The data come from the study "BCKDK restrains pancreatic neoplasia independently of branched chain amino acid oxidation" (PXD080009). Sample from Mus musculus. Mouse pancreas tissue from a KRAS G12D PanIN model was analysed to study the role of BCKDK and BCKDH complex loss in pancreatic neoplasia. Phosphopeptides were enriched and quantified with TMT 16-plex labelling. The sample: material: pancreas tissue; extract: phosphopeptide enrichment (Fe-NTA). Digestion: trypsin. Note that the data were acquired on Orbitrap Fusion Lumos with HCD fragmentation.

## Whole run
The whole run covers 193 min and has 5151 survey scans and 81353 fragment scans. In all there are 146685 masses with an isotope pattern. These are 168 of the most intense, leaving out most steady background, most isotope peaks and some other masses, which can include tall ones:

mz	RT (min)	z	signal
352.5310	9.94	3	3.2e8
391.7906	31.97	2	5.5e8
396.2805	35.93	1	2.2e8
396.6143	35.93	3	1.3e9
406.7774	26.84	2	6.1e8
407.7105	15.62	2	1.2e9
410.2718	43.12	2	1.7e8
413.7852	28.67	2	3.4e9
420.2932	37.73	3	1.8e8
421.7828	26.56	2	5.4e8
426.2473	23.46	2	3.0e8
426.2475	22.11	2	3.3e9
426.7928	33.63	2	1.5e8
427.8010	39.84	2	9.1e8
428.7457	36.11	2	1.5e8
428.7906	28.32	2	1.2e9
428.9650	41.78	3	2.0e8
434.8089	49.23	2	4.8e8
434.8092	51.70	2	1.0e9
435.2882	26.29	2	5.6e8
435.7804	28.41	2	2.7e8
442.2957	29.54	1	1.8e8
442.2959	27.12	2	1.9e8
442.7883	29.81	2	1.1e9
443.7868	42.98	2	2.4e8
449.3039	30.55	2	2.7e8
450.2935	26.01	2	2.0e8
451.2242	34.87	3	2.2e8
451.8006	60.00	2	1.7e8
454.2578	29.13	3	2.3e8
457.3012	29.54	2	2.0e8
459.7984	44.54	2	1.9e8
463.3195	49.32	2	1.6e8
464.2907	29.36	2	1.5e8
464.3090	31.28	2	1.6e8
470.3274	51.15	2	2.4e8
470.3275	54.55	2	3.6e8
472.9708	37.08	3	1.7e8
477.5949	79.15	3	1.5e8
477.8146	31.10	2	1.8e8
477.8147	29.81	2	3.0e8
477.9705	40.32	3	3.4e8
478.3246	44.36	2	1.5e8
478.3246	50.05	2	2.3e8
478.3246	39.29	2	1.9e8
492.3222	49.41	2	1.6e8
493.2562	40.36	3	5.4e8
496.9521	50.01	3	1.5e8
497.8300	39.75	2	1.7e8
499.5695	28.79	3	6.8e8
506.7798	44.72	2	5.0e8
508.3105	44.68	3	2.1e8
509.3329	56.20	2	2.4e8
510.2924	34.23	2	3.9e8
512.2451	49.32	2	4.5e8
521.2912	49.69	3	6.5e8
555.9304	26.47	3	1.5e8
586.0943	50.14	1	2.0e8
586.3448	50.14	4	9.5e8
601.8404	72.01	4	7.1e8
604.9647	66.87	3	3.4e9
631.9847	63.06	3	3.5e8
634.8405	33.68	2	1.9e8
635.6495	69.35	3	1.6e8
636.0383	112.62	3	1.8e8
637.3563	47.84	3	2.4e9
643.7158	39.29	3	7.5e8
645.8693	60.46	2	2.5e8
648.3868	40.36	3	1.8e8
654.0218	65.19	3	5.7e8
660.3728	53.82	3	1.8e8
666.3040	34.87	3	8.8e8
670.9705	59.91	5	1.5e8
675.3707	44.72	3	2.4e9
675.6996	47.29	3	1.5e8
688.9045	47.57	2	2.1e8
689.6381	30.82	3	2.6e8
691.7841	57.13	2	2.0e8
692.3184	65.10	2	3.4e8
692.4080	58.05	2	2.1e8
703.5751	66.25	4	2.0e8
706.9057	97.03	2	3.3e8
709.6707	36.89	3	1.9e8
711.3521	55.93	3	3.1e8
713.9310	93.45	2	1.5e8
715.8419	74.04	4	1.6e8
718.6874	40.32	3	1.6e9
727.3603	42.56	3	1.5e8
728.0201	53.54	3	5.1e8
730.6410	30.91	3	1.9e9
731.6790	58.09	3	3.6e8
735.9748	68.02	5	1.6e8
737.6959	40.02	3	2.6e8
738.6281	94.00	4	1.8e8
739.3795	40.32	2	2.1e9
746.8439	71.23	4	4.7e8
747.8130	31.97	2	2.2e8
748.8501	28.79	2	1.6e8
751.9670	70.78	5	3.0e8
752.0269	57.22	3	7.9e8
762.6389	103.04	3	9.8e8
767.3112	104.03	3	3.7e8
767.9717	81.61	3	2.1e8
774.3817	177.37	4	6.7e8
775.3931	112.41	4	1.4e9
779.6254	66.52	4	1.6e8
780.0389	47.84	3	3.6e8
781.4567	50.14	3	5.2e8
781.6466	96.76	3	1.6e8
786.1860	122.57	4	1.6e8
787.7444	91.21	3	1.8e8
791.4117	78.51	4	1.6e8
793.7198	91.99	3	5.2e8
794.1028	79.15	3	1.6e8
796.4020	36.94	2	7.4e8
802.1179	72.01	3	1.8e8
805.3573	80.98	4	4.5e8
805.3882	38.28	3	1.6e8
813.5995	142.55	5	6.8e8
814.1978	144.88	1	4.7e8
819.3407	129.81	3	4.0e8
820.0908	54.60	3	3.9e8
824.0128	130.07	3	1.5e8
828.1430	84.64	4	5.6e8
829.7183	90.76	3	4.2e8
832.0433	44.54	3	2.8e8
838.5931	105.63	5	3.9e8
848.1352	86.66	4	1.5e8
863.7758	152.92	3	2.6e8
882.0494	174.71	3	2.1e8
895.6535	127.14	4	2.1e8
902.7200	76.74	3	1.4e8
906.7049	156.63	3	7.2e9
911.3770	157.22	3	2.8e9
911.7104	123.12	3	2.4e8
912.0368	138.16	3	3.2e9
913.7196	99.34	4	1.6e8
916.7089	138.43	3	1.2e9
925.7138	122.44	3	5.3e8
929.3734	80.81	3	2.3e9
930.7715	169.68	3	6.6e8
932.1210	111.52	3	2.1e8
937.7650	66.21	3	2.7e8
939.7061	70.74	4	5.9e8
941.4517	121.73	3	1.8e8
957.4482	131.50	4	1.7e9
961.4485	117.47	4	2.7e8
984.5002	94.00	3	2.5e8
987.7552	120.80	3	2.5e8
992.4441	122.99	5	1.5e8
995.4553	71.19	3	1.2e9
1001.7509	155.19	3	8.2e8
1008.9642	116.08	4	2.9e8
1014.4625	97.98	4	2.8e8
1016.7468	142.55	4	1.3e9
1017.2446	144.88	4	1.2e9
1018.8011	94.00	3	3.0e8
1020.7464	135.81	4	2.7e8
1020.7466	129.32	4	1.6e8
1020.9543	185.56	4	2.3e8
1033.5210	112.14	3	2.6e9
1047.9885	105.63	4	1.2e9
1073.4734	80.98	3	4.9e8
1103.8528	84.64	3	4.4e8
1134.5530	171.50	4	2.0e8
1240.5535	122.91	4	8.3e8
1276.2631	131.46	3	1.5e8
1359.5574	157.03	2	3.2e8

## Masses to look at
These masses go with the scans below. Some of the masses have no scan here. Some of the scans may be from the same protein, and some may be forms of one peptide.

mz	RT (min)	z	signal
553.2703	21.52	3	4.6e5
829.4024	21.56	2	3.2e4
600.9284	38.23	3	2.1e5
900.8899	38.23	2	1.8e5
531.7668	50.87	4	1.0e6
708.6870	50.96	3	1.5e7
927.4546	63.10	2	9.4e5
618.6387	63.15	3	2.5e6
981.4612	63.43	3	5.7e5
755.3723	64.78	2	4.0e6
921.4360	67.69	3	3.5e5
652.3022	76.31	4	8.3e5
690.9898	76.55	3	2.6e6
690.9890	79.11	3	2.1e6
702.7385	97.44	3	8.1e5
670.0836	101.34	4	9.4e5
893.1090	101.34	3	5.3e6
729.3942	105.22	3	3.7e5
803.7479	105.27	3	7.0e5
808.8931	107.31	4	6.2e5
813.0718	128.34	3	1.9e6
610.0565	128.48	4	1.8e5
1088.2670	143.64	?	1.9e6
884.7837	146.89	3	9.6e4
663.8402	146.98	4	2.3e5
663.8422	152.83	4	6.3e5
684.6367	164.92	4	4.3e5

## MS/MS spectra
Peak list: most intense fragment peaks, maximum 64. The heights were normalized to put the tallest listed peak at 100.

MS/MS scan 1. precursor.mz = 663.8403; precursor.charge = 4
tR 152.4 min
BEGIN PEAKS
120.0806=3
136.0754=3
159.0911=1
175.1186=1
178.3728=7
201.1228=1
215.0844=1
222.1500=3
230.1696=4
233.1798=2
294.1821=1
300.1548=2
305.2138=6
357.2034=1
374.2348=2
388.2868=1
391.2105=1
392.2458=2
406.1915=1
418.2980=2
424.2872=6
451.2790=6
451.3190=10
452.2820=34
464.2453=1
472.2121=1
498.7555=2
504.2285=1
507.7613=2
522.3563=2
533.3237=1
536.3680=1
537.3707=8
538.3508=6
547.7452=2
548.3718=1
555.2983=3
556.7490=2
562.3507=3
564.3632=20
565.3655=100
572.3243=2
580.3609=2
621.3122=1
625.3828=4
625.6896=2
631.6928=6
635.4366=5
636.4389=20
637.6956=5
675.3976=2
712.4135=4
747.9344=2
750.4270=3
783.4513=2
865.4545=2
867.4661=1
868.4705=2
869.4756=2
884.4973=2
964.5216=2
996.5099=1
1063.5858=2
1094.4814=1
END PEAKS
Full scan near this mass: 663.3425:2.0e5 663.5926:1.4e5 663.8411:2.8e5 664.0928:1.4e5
Peaks accounted for: 451.3190: y1 +K(tmtpro), 538.3508: y2 +S, 625.3828: y3 +S, 712.4135: y4 +S, 783.4513: y5 +A, 884.4973: y6 +T, 392.2458: b1 +(tmtpro)-S, 867.4661: y6-NH3, 869.4756: y14-H2O++, 1094.4814: b8-H2O, 305.2138: tag ion
What it could be:
#1 (tmtpro)-SPPSGS(ph)QSLLEGIMTASSSK(tmtpro) [35%]
#2 (tmtpro)-S(ph)PPSGSQSLLEGIMTASSSK(tmtpro) [25%]
#3 (tmtpro)-SPPS(ph)GSQSLLEGIMTASSSK(tmtpro) [25%]

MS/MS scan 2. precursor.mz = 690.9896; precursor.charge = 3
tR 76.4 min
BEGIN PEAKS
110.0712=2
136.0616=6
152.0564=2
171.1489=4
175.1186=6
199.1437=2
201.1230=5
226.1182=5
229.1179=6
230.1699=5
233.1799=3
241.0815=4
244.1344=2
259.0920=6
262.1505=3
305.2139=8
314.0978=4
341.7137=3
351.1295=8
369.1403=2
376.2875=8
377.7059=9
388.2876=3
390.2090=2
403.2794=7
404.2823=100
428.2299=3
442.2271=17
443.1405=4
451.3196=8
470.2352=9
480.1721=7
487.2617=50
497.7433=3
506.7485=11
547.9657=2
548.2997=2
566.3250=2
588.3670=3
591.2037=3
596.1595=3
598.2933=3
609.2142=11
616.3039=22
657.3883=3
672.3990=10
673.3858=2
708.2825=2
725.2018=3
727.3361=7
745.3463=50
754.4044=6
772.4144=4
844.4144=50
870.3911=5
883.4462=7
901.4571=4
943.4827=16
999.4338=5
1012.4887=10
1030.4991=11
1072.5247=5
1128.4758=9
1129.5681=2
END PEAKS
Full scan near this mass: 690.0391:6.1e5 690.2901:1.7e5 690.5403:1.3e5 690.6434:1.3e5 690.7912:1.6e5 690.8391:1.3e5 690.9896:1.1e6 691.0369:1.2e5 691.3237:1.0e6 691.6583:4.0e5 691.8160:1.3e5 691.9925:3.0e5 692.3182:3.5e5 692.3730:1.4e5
Peaks accounted for: 175.1186: y1 +R, 262.1505: y2 +S, 390.2090: y3 +Q, 487.2617: y4 +P, 244.1344: y4++, 616.3039: y5 +E, 745.3463: y6 +E, 844.4144: y7 +V, 943.4827: y8 +V, 1072.5247: y9 +E, 404.2823: b1 +(tmtpro)-V, 588.3670: b3 +PS, 870.3911: b5 +S(ph)D, 999.4338: b6 +E, 1128.4758: b7 +E, 470.2352: y4-NH3, 598.2933: y5-H2O, 727.3361: y6-H2O, 657.3883: b4-H3PO4, 772.4144: b5-H3PO4, 901.4571: b6-H3PO4, 1030.4991: b7-H3PO4, 1129.5681: b8-H3PO4, 376.2875: a1, 171.1489: VV-CO internal, 199.1437: VV internal, 201.1230: EV-CO internal, 226.1182: PQ internal, 229.1179: EV internal, 241.0815: EE-H2O internal, 259.0920: EE internal, 596.1595: PSS(ph)DE internal, 725.2018: PSS(ph)DEE internal, 305.2139: tag ion
What it could be:
#1 (tmtpro)-VPSS(ph)DEEVVEEPQSR [95%]

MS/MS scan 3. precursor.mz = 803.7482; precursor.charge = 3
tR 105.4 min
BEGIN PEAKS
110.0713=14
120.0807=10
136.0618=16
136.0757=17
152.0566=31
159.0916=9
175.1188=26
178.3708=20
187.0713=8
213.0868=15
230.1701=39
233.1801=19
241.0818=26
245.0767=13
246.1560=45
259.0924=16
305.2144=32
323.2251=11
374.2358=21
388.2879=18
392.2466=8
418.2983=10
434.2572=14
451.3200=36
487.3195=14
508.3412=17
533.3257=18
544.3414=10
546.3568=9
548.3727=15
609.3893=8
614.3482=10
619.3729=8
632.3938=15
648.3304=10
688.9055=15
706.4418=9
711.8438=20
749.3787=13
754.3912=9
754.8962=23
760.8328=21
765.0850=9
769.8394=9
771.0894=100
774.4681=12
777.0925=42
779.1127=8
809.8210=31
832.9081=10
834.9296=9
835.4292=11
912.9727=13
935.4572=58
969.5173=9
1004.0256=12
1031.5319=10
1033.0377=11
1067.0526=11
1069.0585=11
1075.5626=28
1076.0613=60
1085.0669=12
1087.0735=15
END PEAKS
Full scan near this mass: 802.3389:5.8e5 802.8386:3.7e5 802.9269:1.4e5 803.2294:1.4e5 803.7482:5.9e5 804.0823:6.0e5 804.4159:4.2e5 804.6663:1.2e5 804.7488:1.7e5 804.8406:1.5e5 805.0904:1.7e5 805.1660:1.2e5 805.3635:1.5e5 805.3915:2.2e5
Peaks accounted for: 175.1188: y1 +R, 246.1560: y2 +A, 648.3304: y6, 749.3787: y7 +T, 935.4572: y8 +W, 834.9296: y12++, 912.9727: y14++ +GV, 969.5173: y15++ +L, 487.3195: b2-H3PO4, 544.3414: b3-H3PO4, 688.9055: b8-H3PO4++, 771.0894: precursor-H3PO4+++, 619.3729: GEK(tmtpro) internal, 159.0916: imm. W, 305.2144: tag ion, 835.4292: y12++ isotope
What it could be:
#1 (tmtpro)-S(ph)LGVGEK(tmtpro)DWTSSVEAR [99%]

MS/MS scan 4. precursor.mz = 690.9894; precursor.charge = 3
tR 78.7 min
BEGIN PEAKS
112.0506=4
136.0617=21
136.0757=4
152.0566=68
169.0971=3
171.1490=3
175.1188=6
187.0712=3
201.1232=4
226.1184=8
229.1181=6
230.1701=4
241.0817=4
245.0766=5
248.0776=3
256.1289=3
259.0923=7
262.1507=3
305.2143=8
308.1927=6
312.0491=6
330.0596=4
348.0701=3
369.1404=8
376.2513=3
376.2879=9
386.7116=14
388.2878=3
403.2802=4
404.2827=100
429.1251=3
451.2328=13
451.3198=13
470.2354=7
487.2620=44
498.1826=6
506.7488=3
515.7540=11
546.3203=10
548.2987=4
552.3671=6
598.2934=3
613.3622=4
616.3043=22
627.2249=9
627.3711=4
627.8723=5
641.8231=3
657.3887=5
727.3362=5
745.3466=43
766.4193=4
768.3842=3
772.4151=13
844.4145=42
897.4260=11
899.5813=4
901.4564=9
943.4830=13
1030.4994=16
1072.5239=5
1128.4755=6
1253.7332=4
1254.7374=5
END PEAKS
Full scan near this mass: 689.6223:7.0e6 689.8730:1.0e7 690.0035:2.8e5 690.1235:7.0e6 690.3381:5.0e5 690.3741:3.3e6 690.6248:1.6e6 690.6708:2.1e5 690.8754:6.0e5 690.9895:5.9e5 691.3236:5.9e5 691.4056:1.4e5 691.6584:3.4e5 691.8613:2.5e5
The same precursor as scan 2, but 2 min later. Recurring here: that scan's y1, y2, y4, y5, y6, y7, y8 and y9.
Peaks accounted for: 175.1188: y1 +R, 262.1507: y2 +S, 487.2620: y4 +PQ, 616.3043: y5 +E, 745.3466: y6 +E, 844.4145: y7 +V, 943.4830: y8 +V, 1072.5239: y9 +E, 404.2827: b1 +(tmtpro)-V, 1128.4755: b7, 470.2354: y4-NH3, 598.2934: y5-H2O, 727.3362: y6-H2O, 657.3887: b4-H3PO4, 772.4151: b5-H3PO4, 901.4564: b6-H3PO4, 1030.4994: b7-H3PO4, 376.2879: a1, 201.1232: EV-CO internal, 226.1184: PQ internal, 229.1181: EV internal, 241.0817: EE-H2O internal, 245.0766: DE internal, 259.0923: EE internal, 305.2143: tag ion
What it could be:
#1 (tmtpro)-VPSS(ph)DEEVVEEPQSR [60%]
#2 (tmtpro)-VPS(ph)SDEEVVEEPQSR [35%]

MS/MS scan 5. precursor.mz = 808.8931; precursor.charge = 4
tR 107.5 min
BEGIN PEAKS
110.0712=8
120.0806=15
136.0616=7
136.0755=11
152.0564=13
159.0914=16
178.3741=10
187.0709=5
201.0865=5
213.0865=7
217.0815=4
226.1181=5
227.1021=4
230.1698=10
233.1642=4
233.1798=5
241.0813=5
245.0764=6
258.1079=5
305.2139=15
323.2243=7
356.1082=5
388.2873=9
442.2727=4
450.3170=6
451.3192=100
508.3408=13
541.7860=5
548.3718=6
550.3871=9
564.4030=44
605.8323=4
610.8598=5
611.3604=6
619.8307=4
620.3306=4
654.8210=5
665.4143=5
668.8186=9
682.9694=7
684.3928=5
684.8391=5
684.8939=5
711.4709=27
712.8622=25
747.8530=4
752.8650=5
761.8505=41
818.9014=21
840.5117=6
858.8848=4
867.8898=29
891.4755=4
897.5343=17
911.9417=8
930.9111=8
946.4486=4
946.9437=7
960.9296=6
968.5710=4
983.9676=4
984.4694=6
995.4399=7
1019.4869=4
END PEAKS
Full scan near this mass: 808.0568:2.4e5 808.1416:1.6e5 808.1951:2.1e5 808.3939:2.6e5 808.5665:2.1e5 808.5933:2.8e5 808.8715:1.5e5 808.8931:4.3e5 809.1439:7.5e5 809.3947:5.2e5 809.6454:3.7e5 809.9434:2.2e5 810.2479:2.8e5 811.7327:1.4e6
Peaks accounted for: 451.3192: y1 +K(tmtpro), 564.4030: y2 +L, 711.4709: y3 +F, 840.5117: y4 +E, 897.5343: y5 +G, 968.5710: y6 +A, 442.2727: b1 +(tmtpro)-H, 668.8186: b9++, 761.8505: b11++ +GE, 867.8898: b13++ +PD, 960.9296: b14++ +W, 541.7860: b7-H3PO4++, 619.8307: b9-H3PO4++, 712.8622: b11-H3PO4++, 818.9014: b13-H3PO4++, 858.8848: b13-H2O++, 911.9417: b14-H3PO4++, 995.4399: b15-H2O++, 983.9676: b16-H3PO4++, 1019.4869: b17-H3PO4++, 187.0709: GE internal, 201.0865: AE internal, 213.0865: PD internal, 227.1021: EP internal, 258.1079: GAE internal, 110.0712: imm. H, 120.0806: imm. F, 159.0914: imm. W, 305.2139: tag ion, 620.3306: b9-H3PO4++ isotope, 984.4694: b16-H3PO4++ isotope
What it could be:
#1 (tmtpro)-HSQARES(ph)GVGEPDWSGAEAGEFLK(tmtpro) [55%]
#2 (tmtpro)-HS(ph)QARESGVGEPDWSGAEAGEFLK(tmtpro) [40%]

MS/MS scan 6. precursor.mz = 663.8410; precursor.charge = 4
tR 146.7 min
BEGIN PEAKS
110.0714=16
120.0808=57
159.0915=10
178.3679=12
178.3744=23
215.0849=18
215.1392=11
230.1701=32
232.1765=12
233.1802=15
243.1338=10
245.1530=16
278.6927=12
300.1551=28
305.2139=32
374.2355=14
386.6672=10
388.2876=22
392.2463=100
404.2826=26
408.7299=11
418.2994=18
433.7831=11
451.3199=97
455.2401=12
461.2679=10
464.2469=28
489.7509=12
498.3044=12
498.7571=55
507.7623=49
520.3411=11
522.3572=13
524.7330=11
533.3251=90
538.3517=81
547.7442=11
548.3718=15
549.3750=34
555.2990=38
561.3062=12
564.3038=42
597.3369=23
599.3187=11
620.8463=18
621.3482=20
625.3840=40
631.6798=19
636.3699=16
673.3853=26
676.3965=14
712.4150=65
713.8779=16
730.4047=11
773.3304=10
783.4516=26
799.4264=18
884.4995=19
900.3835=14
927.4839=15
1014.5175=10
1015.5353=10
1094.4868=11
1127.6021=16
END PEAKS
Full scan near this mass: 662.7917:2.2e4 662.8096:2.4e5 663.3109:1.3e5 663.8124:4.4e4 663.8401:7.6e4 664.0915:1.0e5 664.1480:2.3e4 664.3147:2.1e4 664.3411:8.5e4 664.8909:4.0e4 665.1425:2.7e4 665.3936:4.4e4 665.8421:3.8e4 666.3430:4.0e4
Peaks accounted for: 451.3199: y1 +K(tmtpro), 538.3517: y2 +S, 625.3840: y3 +S, 712.4150: y4 +S, 783.4516: y5 +A, 884.4995: y6 +T, 1015.5353: y7 +M, 392.2463: b1 +(tmtpro)-S, 673.3853: b4 +PPS, 730.4047: b5 +G, 520.3411: y2-H2O, 799.4264: b6-H3PO4, 927.4839: b7-H3PO4, 1014.5175: b8-H3PO4, 1094.4868: b8-H2O, 1127.6021: b9-H3PO4, 300.1551: LEG internal, 305.2139: tag ion
What it could be:
#1 (tmtpro)-SPPSGS(ph)QSLLEGIMTASSSK(tmtpro) [98%]

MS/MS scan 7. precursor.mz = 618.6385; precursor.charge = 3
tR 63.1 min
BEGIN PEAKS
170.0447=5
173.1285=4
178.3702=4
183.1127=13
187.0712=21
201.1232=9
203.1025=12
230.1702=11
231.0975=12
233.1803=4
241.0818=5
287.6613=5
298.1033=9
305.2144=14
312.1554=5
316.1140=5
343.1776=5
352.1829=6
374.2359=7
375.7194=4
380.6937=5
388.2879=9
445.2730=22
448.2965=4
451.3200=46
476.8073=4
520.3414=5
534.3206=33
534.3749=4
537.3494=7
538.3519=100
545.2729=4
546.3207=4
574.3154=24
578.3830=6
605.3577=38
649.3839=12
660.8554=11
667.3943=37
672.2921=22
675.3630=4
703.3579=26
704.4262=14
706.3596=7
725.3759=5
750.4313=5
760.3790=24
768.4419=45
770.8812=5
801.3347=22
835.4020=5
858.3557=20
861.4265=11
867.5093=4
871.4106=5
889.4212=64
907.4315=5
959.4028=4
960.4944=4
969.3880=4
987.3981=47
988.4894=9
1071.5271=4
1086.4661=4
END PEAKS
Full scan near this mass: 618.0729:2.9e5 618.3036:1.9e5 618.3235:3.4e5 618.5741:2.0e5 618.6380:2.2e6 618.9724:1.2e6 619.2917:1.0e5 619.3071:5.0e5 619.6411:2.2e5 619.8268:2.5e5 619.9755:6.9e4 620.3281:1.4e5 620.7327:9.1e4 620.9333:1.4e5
Peaks accounted for: 451.3200: y1 +K(tmtpro), 538.3519: y2 +S, 667.3943: y3 +E, 768.4419: y4 +T, 867.5093: y5 +V, 672.2921: b3 +(tmtpro)-S(ph)AE, 801.3347: b4 +E, 858.3557: b5 +G, 987.3981: b6 +E, 1086.4661: b7 +V, 520.3414: y2-H2O, 649.3839: y3-H2O, 750.4313: y4-H2O, 375.7194: y4-H2O++, 445.2730: b2-H3PO4, 574.3154: b3-H3PO4, 703.3579: b4-H3PO4, 760.3790: b5-H3PO4, 889.4212: b6-H3PO4, 969.3880: b6-H2O, 988.4894: b7-H3PO4, 959.4028: a6, 173.1285: VT-CO internal, 183.1127: VT-H2O internal, 187.0712: EG internal, 201.1232: VT internal, 203.1025: TE-CO internal, 231.0975: TE internal, 298.1033: EEG-H2O internal, 316.1140: EEG internal, 305.2144: tag ion
What it could be:
#1 (tmtpro)-S(ph)AEEGEVTESK(tmtpro) [99%]

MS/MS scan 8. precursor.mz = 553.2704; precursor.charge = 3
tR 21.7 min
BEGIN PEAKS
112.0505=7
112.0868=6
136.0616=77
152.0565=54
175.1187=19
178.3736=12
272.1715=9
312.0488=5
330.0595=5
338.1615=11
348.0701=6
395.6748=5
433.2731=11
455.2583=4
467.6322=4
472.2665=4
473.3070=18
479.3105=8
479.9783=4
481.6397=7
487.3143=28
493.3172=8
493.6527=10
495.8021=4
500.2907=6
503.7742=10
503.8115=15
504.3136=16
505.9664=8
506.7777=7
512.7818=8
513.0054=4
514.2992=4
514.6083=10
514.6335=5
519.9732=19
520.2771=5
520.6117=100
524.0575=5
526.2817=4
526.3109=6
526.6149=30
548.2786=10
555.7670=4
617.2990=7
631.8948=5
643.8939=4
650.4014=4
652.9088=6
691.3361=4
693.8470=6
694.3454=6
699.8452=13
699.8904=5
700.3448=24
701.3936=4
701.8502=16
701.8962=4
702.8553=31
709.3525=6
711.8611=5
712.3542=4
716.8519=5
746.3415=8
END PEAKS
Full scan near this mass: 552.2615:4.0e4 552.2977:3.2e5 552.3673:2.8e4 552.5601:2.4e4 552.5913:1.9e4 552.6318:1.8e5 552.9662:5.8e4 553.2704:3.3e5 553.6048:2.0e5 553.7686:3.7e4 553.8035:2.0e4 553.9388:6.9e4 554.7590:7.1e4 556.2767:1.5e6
Peaks accounted for: 175.1187: y1 +R, 548.2786: y6, 433.2731: b2 +(tmtpro)-GA, 472.2665: b6++, 555.7670: b7++ +S(ph), 617.2990: y7-H3PO4, 746.3415: y8-H3PO4, 506.7777: b7-H3PO4++, 520.6117: precursor-H3PO4+++, 112.0868: imm. R-NH3
What it could be:
#1 (tmtpro)-GAPQRES(ph)AASGSR [90%]

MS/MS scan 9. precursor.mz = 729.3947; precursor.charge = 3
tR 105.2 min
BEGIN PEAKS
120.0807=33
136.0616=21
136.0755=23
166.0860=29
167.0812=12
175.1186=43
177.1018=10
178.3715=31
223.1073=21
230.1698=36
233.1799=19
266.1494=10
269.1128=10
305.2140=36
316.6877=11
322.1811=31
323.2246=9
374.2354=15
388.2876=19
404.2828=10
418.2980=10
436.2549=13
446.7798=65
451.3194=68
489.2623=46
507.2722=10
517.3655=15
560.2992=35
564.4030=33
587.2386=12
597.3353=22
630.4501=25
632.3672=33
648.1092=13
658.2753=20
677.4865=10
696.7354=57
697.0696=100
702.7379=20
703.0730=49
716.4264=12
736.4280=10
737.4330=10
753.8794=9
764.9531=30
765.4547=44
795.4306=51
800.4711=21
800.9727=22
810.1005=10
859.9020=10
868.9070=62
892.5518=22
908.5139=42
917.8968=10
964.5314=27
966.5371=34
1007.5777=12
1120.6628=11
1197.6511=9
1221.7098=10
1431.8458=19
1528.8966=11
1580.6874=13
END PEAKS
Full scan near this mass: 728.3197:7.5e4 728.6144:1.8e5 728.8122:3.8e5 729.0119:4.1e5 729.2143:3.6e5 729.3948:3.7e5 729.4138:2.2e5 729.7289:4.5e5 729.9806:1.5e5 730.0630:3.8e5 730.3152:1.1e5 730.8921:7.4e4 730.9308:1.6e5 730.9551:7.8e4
Peaks accounted for: 175.1186: y1 +R, 892.5518: y5, 446.7798: y5++, 1007.5777: y6 +D, 1120.6628: y7 +L, 1221.7098: y8 +T, 1431.8458: y10 +PL, 716.4264: y10++, 1528.8966: y11 +P, 764.9531: y11++, 800.4711: y12++ +A, 587.2386: b2 +(tmtpro)-S(ph)D, 658.2753: b3 +A, 489.2623: b2-H3PO4, 560.2992: b3-H3PO4, 696.7354: precursor-H3PO4+++, 266.1494: APP internal, 305.2140: tag ion, 697.0696: precursor-H3PO4+++ isotope, 765.4547: y11++ isotope, 800.9727: y12++ isotope
What it could be:
#1 (tmtpro)-S(ph)DAPPLTLDGIK(tmtpro)DR [99%]

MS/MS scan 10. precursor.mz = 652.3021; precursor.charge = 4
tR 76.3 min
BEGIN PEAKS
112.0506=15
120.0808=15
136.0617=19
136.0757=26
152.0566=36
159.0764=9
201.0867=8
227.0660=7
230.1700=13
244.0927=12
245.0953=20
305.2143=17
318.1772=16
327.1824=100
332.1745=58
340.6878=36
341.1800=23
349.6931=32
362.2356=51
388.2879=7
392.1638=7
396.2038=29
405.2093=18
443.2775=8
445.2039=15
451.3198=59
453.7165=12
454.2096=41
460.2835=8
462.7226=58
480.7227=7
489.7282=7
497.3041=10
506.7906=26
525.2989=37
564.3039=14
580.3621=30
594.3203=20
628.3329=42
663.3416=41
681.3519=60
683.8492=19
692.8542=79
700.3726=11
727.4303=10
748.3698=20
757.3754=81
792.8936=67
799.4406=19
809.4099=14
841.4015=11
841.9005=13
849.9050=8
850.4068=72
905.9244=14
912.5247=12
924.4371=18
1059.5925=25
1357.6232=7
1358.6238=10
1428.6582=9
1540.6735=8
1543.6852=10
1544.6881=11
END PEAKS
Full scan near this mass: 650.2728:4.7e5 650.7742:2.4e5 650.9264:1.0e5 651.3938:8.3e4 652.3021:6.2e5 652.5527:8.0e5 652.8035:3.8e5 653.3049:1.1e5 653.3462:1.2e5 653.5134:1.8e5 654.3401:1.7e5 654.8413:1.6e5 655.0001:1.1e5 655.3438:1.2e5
Peaks accounted for: 451.3198: y1 +K(tmtpro), 580.3621: y2 +E, 727.4303: y3 +F, 506.7906: y5++ +RE, 564.3039: y6++ +D, 628.3329: y7++ +Q, 692.8542: y8++ +E, 757.3754: y9++ +E, 792.8936: y10++ +A, 850.4068: y11++ +D, 362.2356: b1 +(tmtpro)-G, 525.2989: b2 +Y, 683.8492: y8-H2O++, 748.3698: y9-H2O++, 841.4015: y11-H2O++, 841.9005: y11-NH3++, 905.9244: y12-NH3++, 594.3203: b3-H3PO4, 681.3519: b4-H3PO4, 809.4099: b5-H3PO4, 924.4371: b6-H3PO4, 497.3041: a2, 201.0867: AE internal, 244.0927: QD internal, 120.0808: imm. F, 136.0757: imm. Y, 305.2143: tag ion
What it could be:
#1 (tmtpro)-GYS(ph)SQDAEEQDREFEK(tmtpro) [70%]
#2 (tmtpro)-GYSS(ph)QDAEEQDREFEK(tmtpro) [25%]

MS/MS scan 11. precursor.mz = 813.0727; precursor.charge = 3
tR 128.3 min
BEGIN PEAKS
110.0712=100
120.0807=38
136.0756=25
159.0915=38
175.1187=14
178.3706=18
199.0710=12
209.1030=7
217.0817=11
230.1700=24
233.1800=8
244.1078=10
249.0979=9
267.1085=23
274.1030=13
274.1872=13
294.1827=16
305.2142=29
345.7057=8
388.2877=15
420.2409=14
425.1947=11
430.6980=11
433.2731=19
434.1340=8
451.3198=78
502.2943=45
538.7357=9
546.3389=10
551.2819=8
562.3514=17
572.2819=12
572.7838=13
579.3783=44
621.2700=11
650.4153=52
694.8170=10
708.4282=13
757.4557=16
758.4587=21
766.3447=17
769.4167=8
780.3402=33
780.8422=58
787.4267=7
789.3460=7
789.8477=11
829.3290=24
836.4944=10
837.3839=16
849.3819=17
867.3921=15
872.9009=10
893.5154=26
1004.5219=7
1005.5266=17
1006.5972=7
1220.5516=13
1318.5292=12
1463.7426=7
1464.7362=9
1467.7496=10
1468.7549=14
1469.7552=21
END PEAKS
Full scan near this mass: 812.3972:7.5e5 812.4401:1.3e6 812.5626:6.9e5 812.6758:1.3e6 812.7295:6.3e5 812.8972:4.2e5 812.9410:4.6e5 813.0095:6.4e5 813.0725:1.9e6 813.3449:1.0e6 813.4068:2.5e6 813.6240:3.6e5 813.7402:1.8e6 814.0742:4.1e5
Peaks accounted for: 451.3198: y1 +K(tmtpro), 579.3783: y2 +Q, 650.4153: y3 +A, 836.4944: y4 +W, 893.5154: y5 +G, 1006.5972: y6 +L, 433.2731: b1 +(tmtpro)-Q, 1318.5292: b9, 562.3514: y2-NH3, 502.2943: b2-H3PO4, 766.3447: b4-H2O, 787.4267: b5-H3PO4, 867.3921: b5-H2O, 1220.5516: b9-H3PO4, 572.2819: a2, 274.1030: SEG internal, 434.1340: C(cam)SEG internal, 159.0915: imm. W, 305.2142: tag ion
What it could be:
#1 (tmtpro)-QS(ph)PSTC(cam)SEGLLGWAQK(tmtpro) [99%]

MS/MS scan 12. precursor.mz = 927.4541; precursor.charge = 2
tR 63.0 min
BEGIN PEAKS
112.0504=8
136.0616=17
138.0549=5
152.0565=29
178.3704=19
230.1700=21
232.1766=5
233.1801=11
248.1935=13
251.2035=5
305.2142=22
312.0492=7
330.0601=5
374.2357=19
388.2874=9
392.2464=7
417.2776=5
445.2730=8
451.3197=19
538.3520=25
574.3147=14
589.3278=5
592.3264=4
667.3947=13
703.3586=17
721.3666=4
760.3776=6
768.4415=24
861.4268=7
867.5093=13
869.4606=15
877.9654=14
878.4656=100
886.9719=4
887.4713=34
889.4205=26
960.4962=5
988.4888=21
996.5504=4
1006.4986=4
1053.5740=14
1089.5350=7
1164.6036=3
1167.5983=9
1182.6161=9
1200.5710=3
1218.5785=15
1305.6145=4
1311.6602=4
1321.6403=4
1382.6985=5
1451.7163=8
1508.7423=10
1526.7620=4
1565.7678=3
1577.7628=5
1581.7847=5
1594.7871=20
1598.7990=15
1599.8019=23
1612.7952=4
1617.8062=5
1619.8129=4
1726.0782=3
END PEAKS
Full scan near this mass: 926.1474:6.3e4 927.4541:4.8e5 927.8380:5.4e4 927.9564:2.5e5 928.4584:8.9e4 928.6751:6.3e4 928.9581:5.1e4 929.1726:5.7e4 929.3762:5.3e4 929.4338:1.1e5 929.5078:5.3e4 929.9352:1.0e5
Same neutral mass as scan 7, at another charge and at about the same time. Shared peaks include scan 7's y1, y2, y3, y4 and y5.
Peaks accounted for: 451.3197: y1 +K(tmtpro), 538.3520: y2 +S, 667.3947: y3 +E, 768.4415: y4 +T, 867.5093: y5 +V, 996.5504: y6 +E, 1053.5740: y7 +G, 1182.6161: y8 +E, 1311.6602: y9 +E, 1382.6985: y10 +A, 1164.6036: y8-H2O, 445.2730: b2-H3PO4, 574.3147: b3-H3PO4, 703.3586: b4-H3PO4, 760.3776: b5-H3PO4, 889.4205: b6-H3PO4, 988.4888: b7-H3PO4, 1089.5350: b8-H3PO4, 1218.5785: b9-H3PO4, 1305.6145: b10-H3PO4, 878.4656: precursor-H3PO4++, 305.2142: tag ion
What it could be:
#1 (tmtpro)-S(ph)AEEGEVTESK(tmtpro) [99%]

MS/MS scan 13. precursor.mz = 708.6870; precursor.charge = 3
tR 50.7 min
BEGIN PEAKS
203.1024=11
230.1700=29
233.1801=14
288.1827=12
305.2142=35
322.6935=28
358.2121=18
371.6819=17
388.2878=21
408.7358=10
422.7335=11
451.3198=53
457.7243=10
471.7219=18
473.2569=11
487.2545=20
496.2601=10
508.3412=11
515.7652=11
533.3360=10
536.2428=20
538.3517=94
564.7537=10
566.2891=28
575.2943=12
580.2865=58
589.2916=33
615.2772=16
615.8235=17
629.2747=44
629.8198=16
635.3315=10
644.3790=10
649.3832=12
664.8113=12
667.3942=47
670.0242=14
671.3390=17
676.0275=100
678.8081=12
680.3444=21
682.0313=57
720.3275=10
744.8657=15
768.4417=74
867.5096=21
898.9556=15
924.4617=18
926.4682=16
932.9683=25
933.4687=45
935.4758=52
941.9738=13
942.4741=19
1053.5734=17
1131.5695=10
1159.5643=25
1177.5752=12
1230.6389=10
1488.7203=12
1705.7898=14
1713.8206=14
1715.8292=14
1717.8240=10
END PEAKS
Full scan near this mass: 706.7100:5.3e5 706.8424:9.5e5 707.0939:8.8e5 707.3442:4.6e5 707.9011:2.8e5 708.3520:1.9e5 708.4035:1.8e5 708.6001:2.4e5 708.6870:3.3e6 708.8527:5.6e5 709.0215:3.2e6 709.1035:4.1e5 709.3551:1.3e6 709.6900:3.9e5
Against scan 7, this peptide measures about 270.15 Da heavier. Shared peaks include scan 7's y1, y2, y3, y4 and y5.
Peaks accounted for: 451.3198: y1 +K(tmtpro), 538.3517: y2 +S, 667.3942: y3 +E, 768.4417: y4 +T, 867.5096: y5 +V, 1053.5734: y7 +GE, 1705.7898: y12, 288.1827: b2++ +(tmtpro)-NR, 371.6819: b3++ +S(ph), 471.7219: b5++ +AE, 536.2428: b6++ +E, 564.7537: b7++ +G, 629.2747: b8++ +E, 678.8081: b9++ +V, 649.3832: y3-H2O, 644.3790: b3-H3PO4, 322.6935: b3-H3PO4++, 358.2121: b4-H3PO4++, 422.7335: b5-H3PO4++, 487.2545: b6-H3PO4++, 515.7652: b7-H3PO4++, 1159.5643: b8-H3PO4, 580.2865: b8-H3PO4++, 629.8198: b9-H3PO4++, 680.3444: b10-H3PO4++, 720.3275: b10-H2O++, 1488.7203: b11-H3PO4, 744.8657: b11-H3PO4++, 676.0275: precursor-H3PO4+++, 305.2142: tag ion
What it could be:
#1 (tmtpro)-NRS(ph)AEEGEVTESK(tmtpro) [99%]

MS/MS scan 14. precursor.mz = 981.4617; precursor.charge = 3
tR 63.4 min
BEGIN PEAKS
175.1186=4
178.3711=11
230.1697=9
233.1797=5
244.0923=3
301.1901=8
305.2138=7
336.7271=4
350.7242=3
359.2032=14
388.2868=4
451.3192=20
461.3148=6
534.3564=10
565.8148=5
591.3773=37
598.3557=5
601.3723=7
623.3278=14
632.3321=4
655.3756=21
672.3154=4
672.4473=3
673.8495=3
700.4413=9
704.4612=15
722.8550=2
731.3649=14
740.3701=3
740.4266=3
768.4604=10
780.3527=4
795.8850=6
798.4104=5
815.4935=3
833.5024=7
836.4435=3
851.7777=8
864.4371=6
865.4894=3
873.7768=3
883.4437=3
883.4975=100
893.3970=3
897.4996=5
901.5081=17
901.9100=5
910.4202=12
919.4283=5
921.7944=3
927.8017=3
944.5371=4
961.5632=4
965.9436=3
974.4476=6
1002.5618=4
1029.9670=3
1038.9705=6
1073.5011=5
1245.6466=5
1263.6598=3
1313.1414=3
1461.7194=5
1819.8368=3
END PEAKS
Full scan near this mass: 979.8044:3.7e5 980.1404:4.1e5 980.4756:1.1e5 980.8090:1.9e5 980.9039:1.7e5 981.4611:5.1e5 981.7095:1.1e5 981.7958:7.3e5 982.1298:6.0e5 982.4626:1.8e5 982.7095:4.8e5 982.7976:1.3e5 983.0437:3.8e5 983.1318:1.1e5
Peaks accounted for: 451.3192: y1 +K(tmtpro), 598.3557: y2 +M(ox), 655.3756: y3 +G, 768.4604: y4 +L, 897.4996: y5 +E, 461.3148: b1 +(tmtpro)-R, 798.4104: b4 +AS(ph)V, 672.3154: b9++, 780.3527: b11++ +TD, 534.3564: y2-CH4SO, 591.3773: y3-CH4SO, 704.4612: y4-CH4SO, 833.5024: y5-CH4SO, 961.5632: y6-CH4SO, 601.3723: b3-H3PO4, 301.1901: b3-H3PO4++, 700.4413: b4-H3PO4, 350.7242: b4-H3PO4++, 1002.5618: b7-H3PO4, 565.8148: b8-H3PO4++, 1245.6466: b9-H3PO4, 623.3278: b9-H3PO4++, 673.8495: b10-H3PO4++, 1461.7194: b11-H3PO4, 731.3649: b11-H3PO4++, 795.8850: b12-H3PO4++, 1819.8368: b14-H3PO4, 910.4202: b14-H3PO4++, 974.4476: b15-H3PO4++, 1038.9705: b16-H3PO4++, 305.2138: tag ion
What it could be:
#1 (tmtpro)-RAS(ph)VSTNQDTDENDQELGM(ox)K(tmtpro) [99%]

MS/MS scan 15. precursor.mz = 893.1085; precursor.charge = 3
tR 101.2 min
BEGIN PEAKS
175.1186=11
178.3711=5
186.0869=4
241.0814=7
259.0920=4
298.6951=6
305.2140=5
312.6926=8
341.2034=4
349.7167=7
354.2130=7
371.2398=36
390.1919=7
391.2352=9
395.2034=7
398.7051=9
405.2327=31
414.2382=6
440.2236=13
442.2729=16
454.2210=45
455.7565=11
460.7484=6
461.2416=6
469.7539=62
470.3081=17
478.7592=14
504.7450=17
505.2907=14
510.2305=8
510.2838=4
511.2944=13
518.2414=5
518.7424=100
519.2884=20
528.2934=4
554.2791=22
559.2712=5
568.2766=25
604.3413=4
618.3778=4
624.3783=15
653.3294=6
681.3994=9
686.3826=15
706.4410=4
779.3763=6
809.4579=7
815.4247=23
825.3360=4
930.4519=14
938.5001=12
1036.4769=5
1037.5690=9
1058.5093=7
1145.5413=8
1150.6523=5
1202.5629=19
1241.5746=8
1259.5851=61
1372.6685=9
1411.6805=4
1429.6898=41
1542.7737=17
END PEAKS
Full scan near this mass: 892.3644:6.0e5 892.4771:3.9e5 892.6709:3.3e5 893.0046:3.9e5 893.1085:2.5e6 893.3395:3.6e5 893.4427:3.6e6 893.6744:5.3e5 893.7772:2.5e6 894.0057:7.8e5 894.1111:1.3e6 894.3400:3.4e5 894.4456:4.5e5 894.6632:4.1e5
Peaks accounted for: 175.1186: y1 +R, 371.2398: y3 +PV, 470.3081: y4 +V, 686.3826: y6 +SE, 815.4247: y7 +E, 930.4519: y8 +D, 1058.5093: y9 +Q, 1145.5413: y10 +S, 1202.5629: y11 +G, 1259.5851: y12 +G, 1372.6685: y13 +I, 1429.6898: y14 +G, 1542.7737: y15 +I, 442.2729: b1 +(tmtpro)-H, 779.3763: b4 +S(ph)LG, 390.1919: b4++, 454.2210: b5++ +Q, 1036.4769: b6 +E, 518.7424: b6++, 568.2766: b7++ +V, 653.3294: b9++ +IG, 354.2130: y3-NH3, 1241.5746: y12-H2O, 1411.6805: y14-H2O, 511.2944: b2-H3PO4, 624.3783: b3-H3PO4, 312.6926: b3-H3PO4++, 681.3994: b4-H3PO4, 341.2034: b4-H3PO4++, 809.4579: b5-H3PO4, 405.2327: b5-H3PO4++, 938.5001: b6-H3PO4, 469.7539: b6-H3PO4++, 510.2305: b6-NH3++, 1037.5690: b7-H3PO4, 519.2884: b7-H3PO4++, 559.2712: b7-H2O++, 1150.6523: b8-H3PO4, 604.3413: b9-H3PO4++, 186.0869: GQ internal, 305.2140: tag ion
What it could be:
#1 (tmtpro)-HS(ph)LGQEVIGIGGSQDESEVPVR [99%]

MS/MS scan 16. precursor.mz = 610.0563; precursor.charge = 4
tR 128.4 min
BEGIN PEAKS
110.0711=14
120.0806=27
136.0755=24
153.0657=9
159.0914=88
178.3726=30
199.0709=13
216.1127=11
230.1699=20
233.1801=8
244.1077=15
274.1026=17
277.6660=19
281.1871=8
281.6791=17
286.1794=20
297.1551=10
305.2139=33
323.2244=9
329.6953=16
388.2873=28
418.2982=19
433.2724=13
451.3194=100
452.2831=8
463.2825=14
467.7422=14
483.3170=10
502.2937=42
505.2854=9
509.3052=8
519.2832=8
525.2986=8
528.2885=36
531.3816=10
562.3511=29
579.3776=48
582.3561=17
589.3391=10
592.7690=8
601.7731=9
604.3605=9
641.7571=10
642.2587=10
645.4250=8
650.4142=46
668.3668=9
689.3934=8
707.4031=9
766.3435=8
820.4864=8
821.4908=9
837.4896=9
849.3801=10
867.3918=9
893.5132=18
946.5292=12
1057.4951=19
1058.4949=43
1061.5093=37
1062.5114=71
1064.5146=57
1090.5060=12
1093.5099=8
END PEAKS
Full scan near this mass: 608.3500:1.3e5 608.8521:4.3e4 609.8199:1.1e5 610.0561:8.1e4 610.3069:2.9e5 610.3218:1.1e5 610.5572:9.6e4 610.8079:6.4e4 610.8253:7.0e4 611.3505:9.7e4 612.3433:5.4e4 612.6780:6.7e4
Same neutral mass as scan 11, at another charge and at about the same time. Recurring here: that scan's b1, y1, y2, y3 and y5.
Peaks accounted for: 451.3194: y1 +K(tmtpro), 579.3776: y2 +Q, 650.4142: y3 +A, 893.5132: y5 +GW, 433.2724: b1 +(tmtpro)-Q, 562.3511: y2-NH3, 281.6791: y2-NH3++, 502.2937: b2-H3PO4, 766.3435: b4-H2O, 867.3918: b5-H2O, 274.1026: SEG internal, 159.0914: imm. W, 305.2139: tag ion
What it could be:
#1 (tmtpro)-QS(ph)PSTC(cam)SEGLLGWAQK(tmtpro) [90%]

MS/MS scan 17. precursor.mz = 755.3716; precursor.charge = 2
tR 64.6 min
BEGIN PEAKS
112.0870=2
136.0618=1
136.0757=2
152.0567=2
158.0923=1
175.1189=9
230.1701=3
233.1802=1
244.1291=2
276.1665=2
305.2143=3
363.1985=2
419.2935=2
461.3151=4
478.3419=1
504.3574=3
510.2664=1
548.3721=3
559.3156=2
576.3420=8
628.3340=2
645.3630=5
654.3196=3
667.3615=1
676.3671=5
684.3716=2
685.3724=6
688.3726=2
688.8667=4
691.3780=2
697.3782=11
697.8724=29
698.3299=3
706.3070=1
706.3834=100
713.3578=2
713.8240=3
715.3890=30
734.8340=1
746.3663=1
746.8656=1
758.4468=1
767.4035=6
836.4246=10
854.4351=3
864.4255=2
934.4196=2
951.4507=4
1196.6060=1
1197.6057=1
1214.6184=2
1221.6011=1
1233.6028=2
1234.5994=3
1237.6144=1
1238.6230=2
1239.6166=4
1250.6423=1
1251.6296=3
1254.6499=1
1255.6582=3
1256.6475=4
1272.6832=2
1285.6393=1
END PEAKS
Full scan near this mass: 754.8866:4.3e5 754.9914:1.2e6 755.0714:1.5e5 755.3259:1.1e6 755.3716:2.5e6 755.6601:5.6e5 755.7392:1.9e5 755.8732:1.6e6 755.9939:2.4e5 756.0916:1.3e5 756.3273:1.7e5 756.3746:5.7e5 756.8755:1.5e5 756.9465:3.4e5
Peaks accounted for: 175.1189: y1 +R, 276.1665: y2 +T, 363.1985: y3 +S, 510.2664: y4 +F, 654.3196: y6 +GS, 767.4035: y7 +L, 461.3151: b1 +(tmtpro)-R, 576.3420: b2 +D, 158.0923: y1-NH3, 836.4246: y8-H3PO4, 951.4507: y9-H3PO4, 559.3156: b2-NH3, 645.3630: b3-H3PO4, 758.4468: b4-H3PO4, 706.3834: precursor-H3PO4++, 746.3663: precursor-H2O++, 746.8656: precursor-NH3++, 112.0870: imm. R-NH3, 305.2143: tag ion
What it could be:
#1 (tmtpro)-RDS(ph)LGSFSTR [99%]

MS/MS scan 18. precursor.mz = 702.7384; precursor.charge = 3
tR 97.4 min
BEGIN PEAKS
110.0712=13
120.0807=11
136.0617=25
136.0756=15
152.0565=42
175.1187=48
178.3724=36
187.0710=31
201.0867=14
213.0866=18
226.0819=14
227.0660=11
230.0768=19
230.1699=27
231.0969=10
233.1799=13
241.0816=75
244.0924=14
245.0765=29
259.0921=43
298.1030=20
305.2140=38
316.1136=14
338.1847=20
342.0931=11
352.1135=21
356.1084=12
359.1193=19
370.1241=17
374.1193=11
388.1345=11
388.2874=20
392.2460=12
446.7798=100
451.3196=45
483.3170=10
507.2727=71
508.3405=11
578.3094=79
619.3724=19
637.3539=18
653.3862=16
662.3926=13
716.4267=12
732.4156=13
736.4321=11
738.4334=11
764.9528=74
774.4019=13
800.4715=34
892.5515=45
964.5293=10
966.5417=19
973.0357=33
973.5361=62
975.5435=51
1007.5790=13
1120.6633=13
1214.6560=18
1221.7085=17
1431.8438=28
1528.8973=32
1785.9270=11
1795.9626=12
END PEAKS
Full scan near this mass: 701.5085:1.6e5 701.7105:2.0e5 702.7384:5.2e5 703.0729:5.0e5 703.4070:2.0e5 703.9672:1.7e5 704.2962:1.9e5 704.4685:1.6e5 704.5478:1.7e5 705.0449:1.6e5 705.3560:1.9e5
Compared with scan 9, the neutral mass is about 79.97 Da lighter. The peaks in common include scan 9's y6, y7, y8, y10, y10++, y11, y11++ and y12++. Moved by the same mass: that scan's b2 to 507.2727, b3 to 578.3094.
Peaks accounted for: 175.1187: y1 +R, 892.5515: y5, 446.7798: y5++, 1007.5790: y6 +D, 1120.6633: y7 +L, 1221.7085: y8 +T, 1431.8438: y10 +PL, 716.4267: y10++, 1528.8973: y11 +P, 764.9528: y11++, 800.4715: y12++ +A, 392.2460: b1 +(tmtpro)-S, 507.2727: b2 +D, 578.3094: b3 +A, 1214.6560: b9, 966.5417: b13++, 637.3539: PPLTLD internal, 305.2140: tag ion
What it could be:
#1 (tmtpro)-SDAPPLTLDGIK(tmtpro)DR [99%]

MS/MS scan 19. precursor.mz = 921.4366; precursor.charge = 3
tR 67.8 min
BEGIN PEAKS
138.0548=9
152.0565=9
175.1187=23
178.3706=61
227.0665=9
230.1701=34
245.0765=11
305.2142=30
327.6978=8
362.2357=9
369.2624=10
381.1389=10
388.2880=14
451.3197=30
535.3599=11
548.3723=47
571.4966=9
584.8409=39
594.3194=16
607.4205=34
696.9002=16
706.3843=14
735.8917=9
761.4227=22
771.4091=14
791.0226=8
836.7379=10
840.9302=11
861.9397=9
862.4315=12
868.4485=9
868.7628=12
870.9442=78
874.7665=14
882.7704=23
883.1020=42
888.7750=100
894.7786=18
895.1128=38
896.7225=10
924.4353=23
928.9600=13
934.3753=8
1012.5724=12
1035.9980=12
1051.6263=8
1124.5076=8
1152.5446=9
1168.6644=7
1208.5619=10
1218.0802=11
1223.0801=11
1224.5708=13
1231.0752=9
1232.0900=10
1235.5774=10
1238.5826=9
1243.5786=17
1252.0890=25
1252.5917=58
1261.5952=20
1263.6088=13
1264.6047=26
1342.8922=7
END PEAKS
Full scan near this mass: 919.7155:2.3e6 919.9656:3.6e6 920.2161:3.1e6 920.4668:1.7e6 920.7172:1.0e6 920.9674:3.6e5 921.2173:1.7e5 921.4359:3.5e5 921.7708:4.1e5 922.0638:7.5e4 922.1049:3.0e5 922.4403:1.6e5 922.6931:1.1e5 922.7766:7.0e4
Peaks accounted for: 175.1187: y1 +R, 607.4205: y2 +K(tmtpro), 1012.5724: y5 +EFE, 1168.6644: y6 +R, 584.8409: y6++, 706.3843: y8++ +QD, 870.9442: y11++ +AEE, 1035.9980: y14++ +SQD, 362.2357: b1 +(tmtpro)-G, 861.9397: y11-H2O++, 862.4315: y11-NH3++, 594.3194: b3-H3PO4, 924.4353: b6-H3PO4, 1124.5076: b8-H3PO4, 888.7750: precursor-H3PO4+++, 305.2142: tag ion
What it could be:
#1 (tmtpro)-GYS(ph)SQDAEEQDREFEK(tmtpro)R [95%]

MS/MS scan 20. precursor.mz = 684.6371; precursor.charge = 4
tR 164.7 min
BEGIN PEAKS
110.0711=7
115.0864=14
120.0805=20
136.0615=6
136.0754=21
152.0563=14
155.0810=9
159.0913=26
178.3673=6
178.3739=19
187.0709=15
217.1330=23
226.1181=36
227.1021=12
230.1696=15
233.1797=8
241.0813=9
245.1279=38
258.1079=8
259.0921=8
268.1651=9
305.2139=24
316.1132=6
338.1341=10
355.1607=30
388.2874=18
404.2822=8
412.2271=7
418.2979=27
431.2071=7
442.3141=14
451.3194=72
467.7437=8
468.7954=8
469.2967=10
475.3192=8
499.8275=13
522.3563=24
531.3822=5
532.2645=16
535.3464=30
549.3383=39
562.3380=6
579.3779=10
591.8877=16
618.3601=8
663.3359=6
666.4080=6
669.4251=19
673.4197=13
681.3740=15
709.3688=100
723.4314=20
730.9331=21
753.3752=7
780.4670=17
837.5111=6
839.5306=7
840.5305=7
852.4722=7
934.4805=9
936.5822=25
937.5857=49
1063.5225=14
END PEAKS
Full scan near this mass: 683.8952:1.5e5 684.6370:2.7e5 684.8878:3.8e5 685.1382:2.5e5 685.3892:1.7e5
Peaks accounted for: 451.3194: y1 +K(tmtpro), 442.3141: y2++ +K(tmtpro), 499.8275: y3++ +D, 535.3464: y4++ +A, 591.8877: y5++ +I, 673.4197: y6++ +Y, 730.9331: y7++ +D, 780.4670: y8++ +V, 418.2979: b1 +(tmtpro)-L, 549.3383: b2 +M, 709.3688: b3 +C(cam), 934.4805: b5 +PQ, 1063.5225: b6 +E, 681.3740: a3, 355.1607: PQE internal, 136.0754: imm. Y, 305.2139: tag ion
What it could be:
#1 (tmtpro)-LMC(cam)PQEIVDYIADK(tmtpro)K(tmtpro) [99%]

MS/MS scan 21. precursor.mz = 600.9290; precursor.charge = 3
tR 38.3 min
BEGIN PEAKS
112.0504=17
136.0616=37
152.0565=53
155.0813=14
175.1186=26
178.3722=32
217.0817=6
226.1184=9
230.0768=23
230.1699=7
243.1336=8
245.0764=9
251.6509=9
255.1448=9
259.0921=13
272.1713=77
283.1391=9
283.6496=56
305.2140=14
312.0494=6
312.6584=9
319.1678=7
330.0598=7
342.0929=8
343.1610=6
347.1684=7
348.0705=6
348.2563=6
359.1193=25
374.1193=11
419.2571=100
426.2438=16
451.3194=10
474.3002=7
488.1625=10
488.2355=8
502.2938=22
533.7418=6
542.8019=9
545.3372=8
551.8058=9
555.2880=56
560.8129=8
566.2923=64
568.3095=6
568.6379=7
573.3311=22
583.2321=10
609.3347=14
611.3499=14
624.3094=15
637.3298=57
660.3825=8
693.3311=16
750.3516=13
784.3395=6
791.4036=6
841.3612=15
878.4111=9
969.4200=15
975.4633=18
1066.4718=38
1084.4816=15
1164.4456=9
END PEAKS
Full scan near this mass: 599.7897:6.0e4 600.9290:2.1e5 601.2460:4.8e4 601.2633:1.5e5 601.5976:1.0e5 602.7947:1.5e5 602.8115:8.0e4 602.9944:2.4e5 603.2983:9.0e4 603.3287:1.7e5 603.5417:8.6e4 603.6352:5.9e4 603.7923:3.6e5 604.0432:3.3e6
Peaks accounted for: 175.1186: y1 +R, 272.1713: y2 +P, 555.2880: y5 +PGE, 1164.4456: y11, 419.2571: b1 +(tmtpro)-N, 566.2923: b2 +M(ox), 637.3298: b3 +A, 791.4036: b5 +PG, 255.1448: y2-NH3, 624.3094: y6-H3PO4, 312.6584: y6-H3PO4++, 784.3395: y7-H3PO4, 841.3612: y8-H3PO4, 969.4200: y10-H3PO4, 1066.4718: y11-H3PO4, 533.7418: y11-H3PO4++, 502.2938: b2-CH4SO, 573.3311: b3-CH4SO, 609.3347: a3, 155.0813: PG internal, 226.1184: APG internal, 283.1391: PGAG internal, 305.2140: tag ion
What it could be:
#1 (tmtpro)-NM(ox)APGAGC(cam)S(ph)PGEPR [99%]

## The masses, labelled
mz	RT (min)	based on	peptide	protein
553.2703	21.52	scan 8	(tmtpro)-GAPQRES(ph)AASGSR	Tnks1bp1
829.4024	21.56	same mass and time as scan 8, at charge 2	(tmtpro)-GAPQRES(ph)AASGSR	Tnks1bp1
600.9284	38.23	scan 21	(tmtpro)-NM(ox)APGAGC(cam)S(ph)PGEPR	Tnks1bp1
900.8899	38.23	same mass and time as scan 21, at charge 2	(tmtpro)-NM(ox)APGAGC(cam)S(ph)PGEPR	Tnks1bp1
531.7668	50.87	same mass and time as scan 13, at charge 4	(tmtpro)-NRS(ph)AEEGEVTESK(tmtpro)	Tnks1bp1
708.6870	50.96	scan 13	(tmtpro)-NRS(ph)AEEGEVTESK(tmtpro)	Tnks1bp1
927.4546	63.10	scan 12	(tmtpro)-S(ph)AEEGEVTESK(tmtpro)	Tnks1bp1
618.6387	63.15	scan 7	(tmtpro)-S(ph)AEEGEVTESK(tmtpro)	Tnks1bp1
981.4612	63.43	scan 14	(tmtpro)-RAS(ph)VSTNQDTDENDQELGM(ox)K(tmtpro)	Tnks1bp1
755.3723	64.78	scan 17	(tmtpro)-RDS(ph)LGSFSTR	Tnks1bp1
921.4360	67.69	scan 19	(tmtpro)-GYS(ph)SQDAEEQDREFEK(tmtpro)R	Tnks1bp1
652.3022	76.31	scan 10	(tmtpro)-GYS(ph)SQDAEEQDREFEK(tmtpro) (site uncertain)	Tnks1bp1
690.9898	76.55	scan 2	(tmtpro)-VPSS(ph)DEEVVEEPQSR	Tnks1bp1
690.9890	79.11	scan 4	(tmtpro)-VPSS(ph)DEEVVEEPQSR (site uncertain)	Tnks1bp1
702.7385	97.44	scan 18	(tmtpro)-SDAPPLTLDGIK(tmtpro)DR	Ndufab1
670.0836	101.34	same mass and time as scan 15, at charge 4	(tmtpro)-HS(ph)LGQEVIGIGGSQDESEVPVR	Tnks1bp1
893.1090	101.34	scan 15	(tmtpro)-HS(ph)LGQEVIGIGGSQDESEVPVR	Tnks1bp1
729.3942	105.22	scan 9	(tmtpro)-S(ph)DAPPLTLDGIK(tmtpro)DR	Ndufab1
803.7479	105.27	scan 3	(tmtpro)-S(ph)LGVGEK(tmtpro)DWTSSVEAR	Tnks1bp1
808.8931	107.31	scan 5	(tmtpro)-HSQARES(ph)GVGEPDWSGAEAGEFLK(tmtpro) (site uncertain)	Tnks1bp1
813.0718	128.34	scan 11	(tmtpro)-QS(ph)PSTC(cam)SEGLLGWAQK(tmtpro)	Tnks1bp1
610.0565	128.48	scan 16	(tmtpro)-QS(ph)PSTC(cam)SEGLLGWAQK(tmtpro)	Tnks1bp1
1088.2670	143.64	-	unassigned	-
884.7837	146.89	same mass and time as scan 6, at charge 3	(tmtpro)-SPPSGS(ph)QSLLEGIMTASSSK(tmtpro)	Tnks1bp1
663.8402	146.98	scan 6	(tmtpro)-SPPSGS(ph)QSLLEGIMTASSSK(tmtpro)	Tnks1bp1
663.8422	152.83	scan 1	(tmtpro)-SPPSGS(ph)QSLLEGIMTASSSK(tmtpro) (site uncertain)	Tnks1bp1
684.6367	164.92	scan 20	(tmtpro)-LMC(cam)PQEIVDYIADK(tmtpro)K(tmtpro)	Ndufab1

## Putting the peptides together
- Scans 1, 2, 3, 4, 5, 6, 7, 8, 10, 11, 12, 13, 14, 15, 16, 17, 19 and 21: 14 peptides of 182 kDa tankyrase-1-binding protein (Tnks1bp1, P58871). These scans cover residues 712-727, 795-816, 864-873, 885-904, 909-925, 1212-1227, 1240-1263, 1282-1295, 1437-1469, 1609-1623 and 1655-1667 of its 1720 residues.
- Scans 9, 18 and 20: 2 peptides of Acyl carrier protein, mitochondrial (Ndufab1, Q9CR21). These scans cover residues 69-82 and 138-152 of its 156 residues.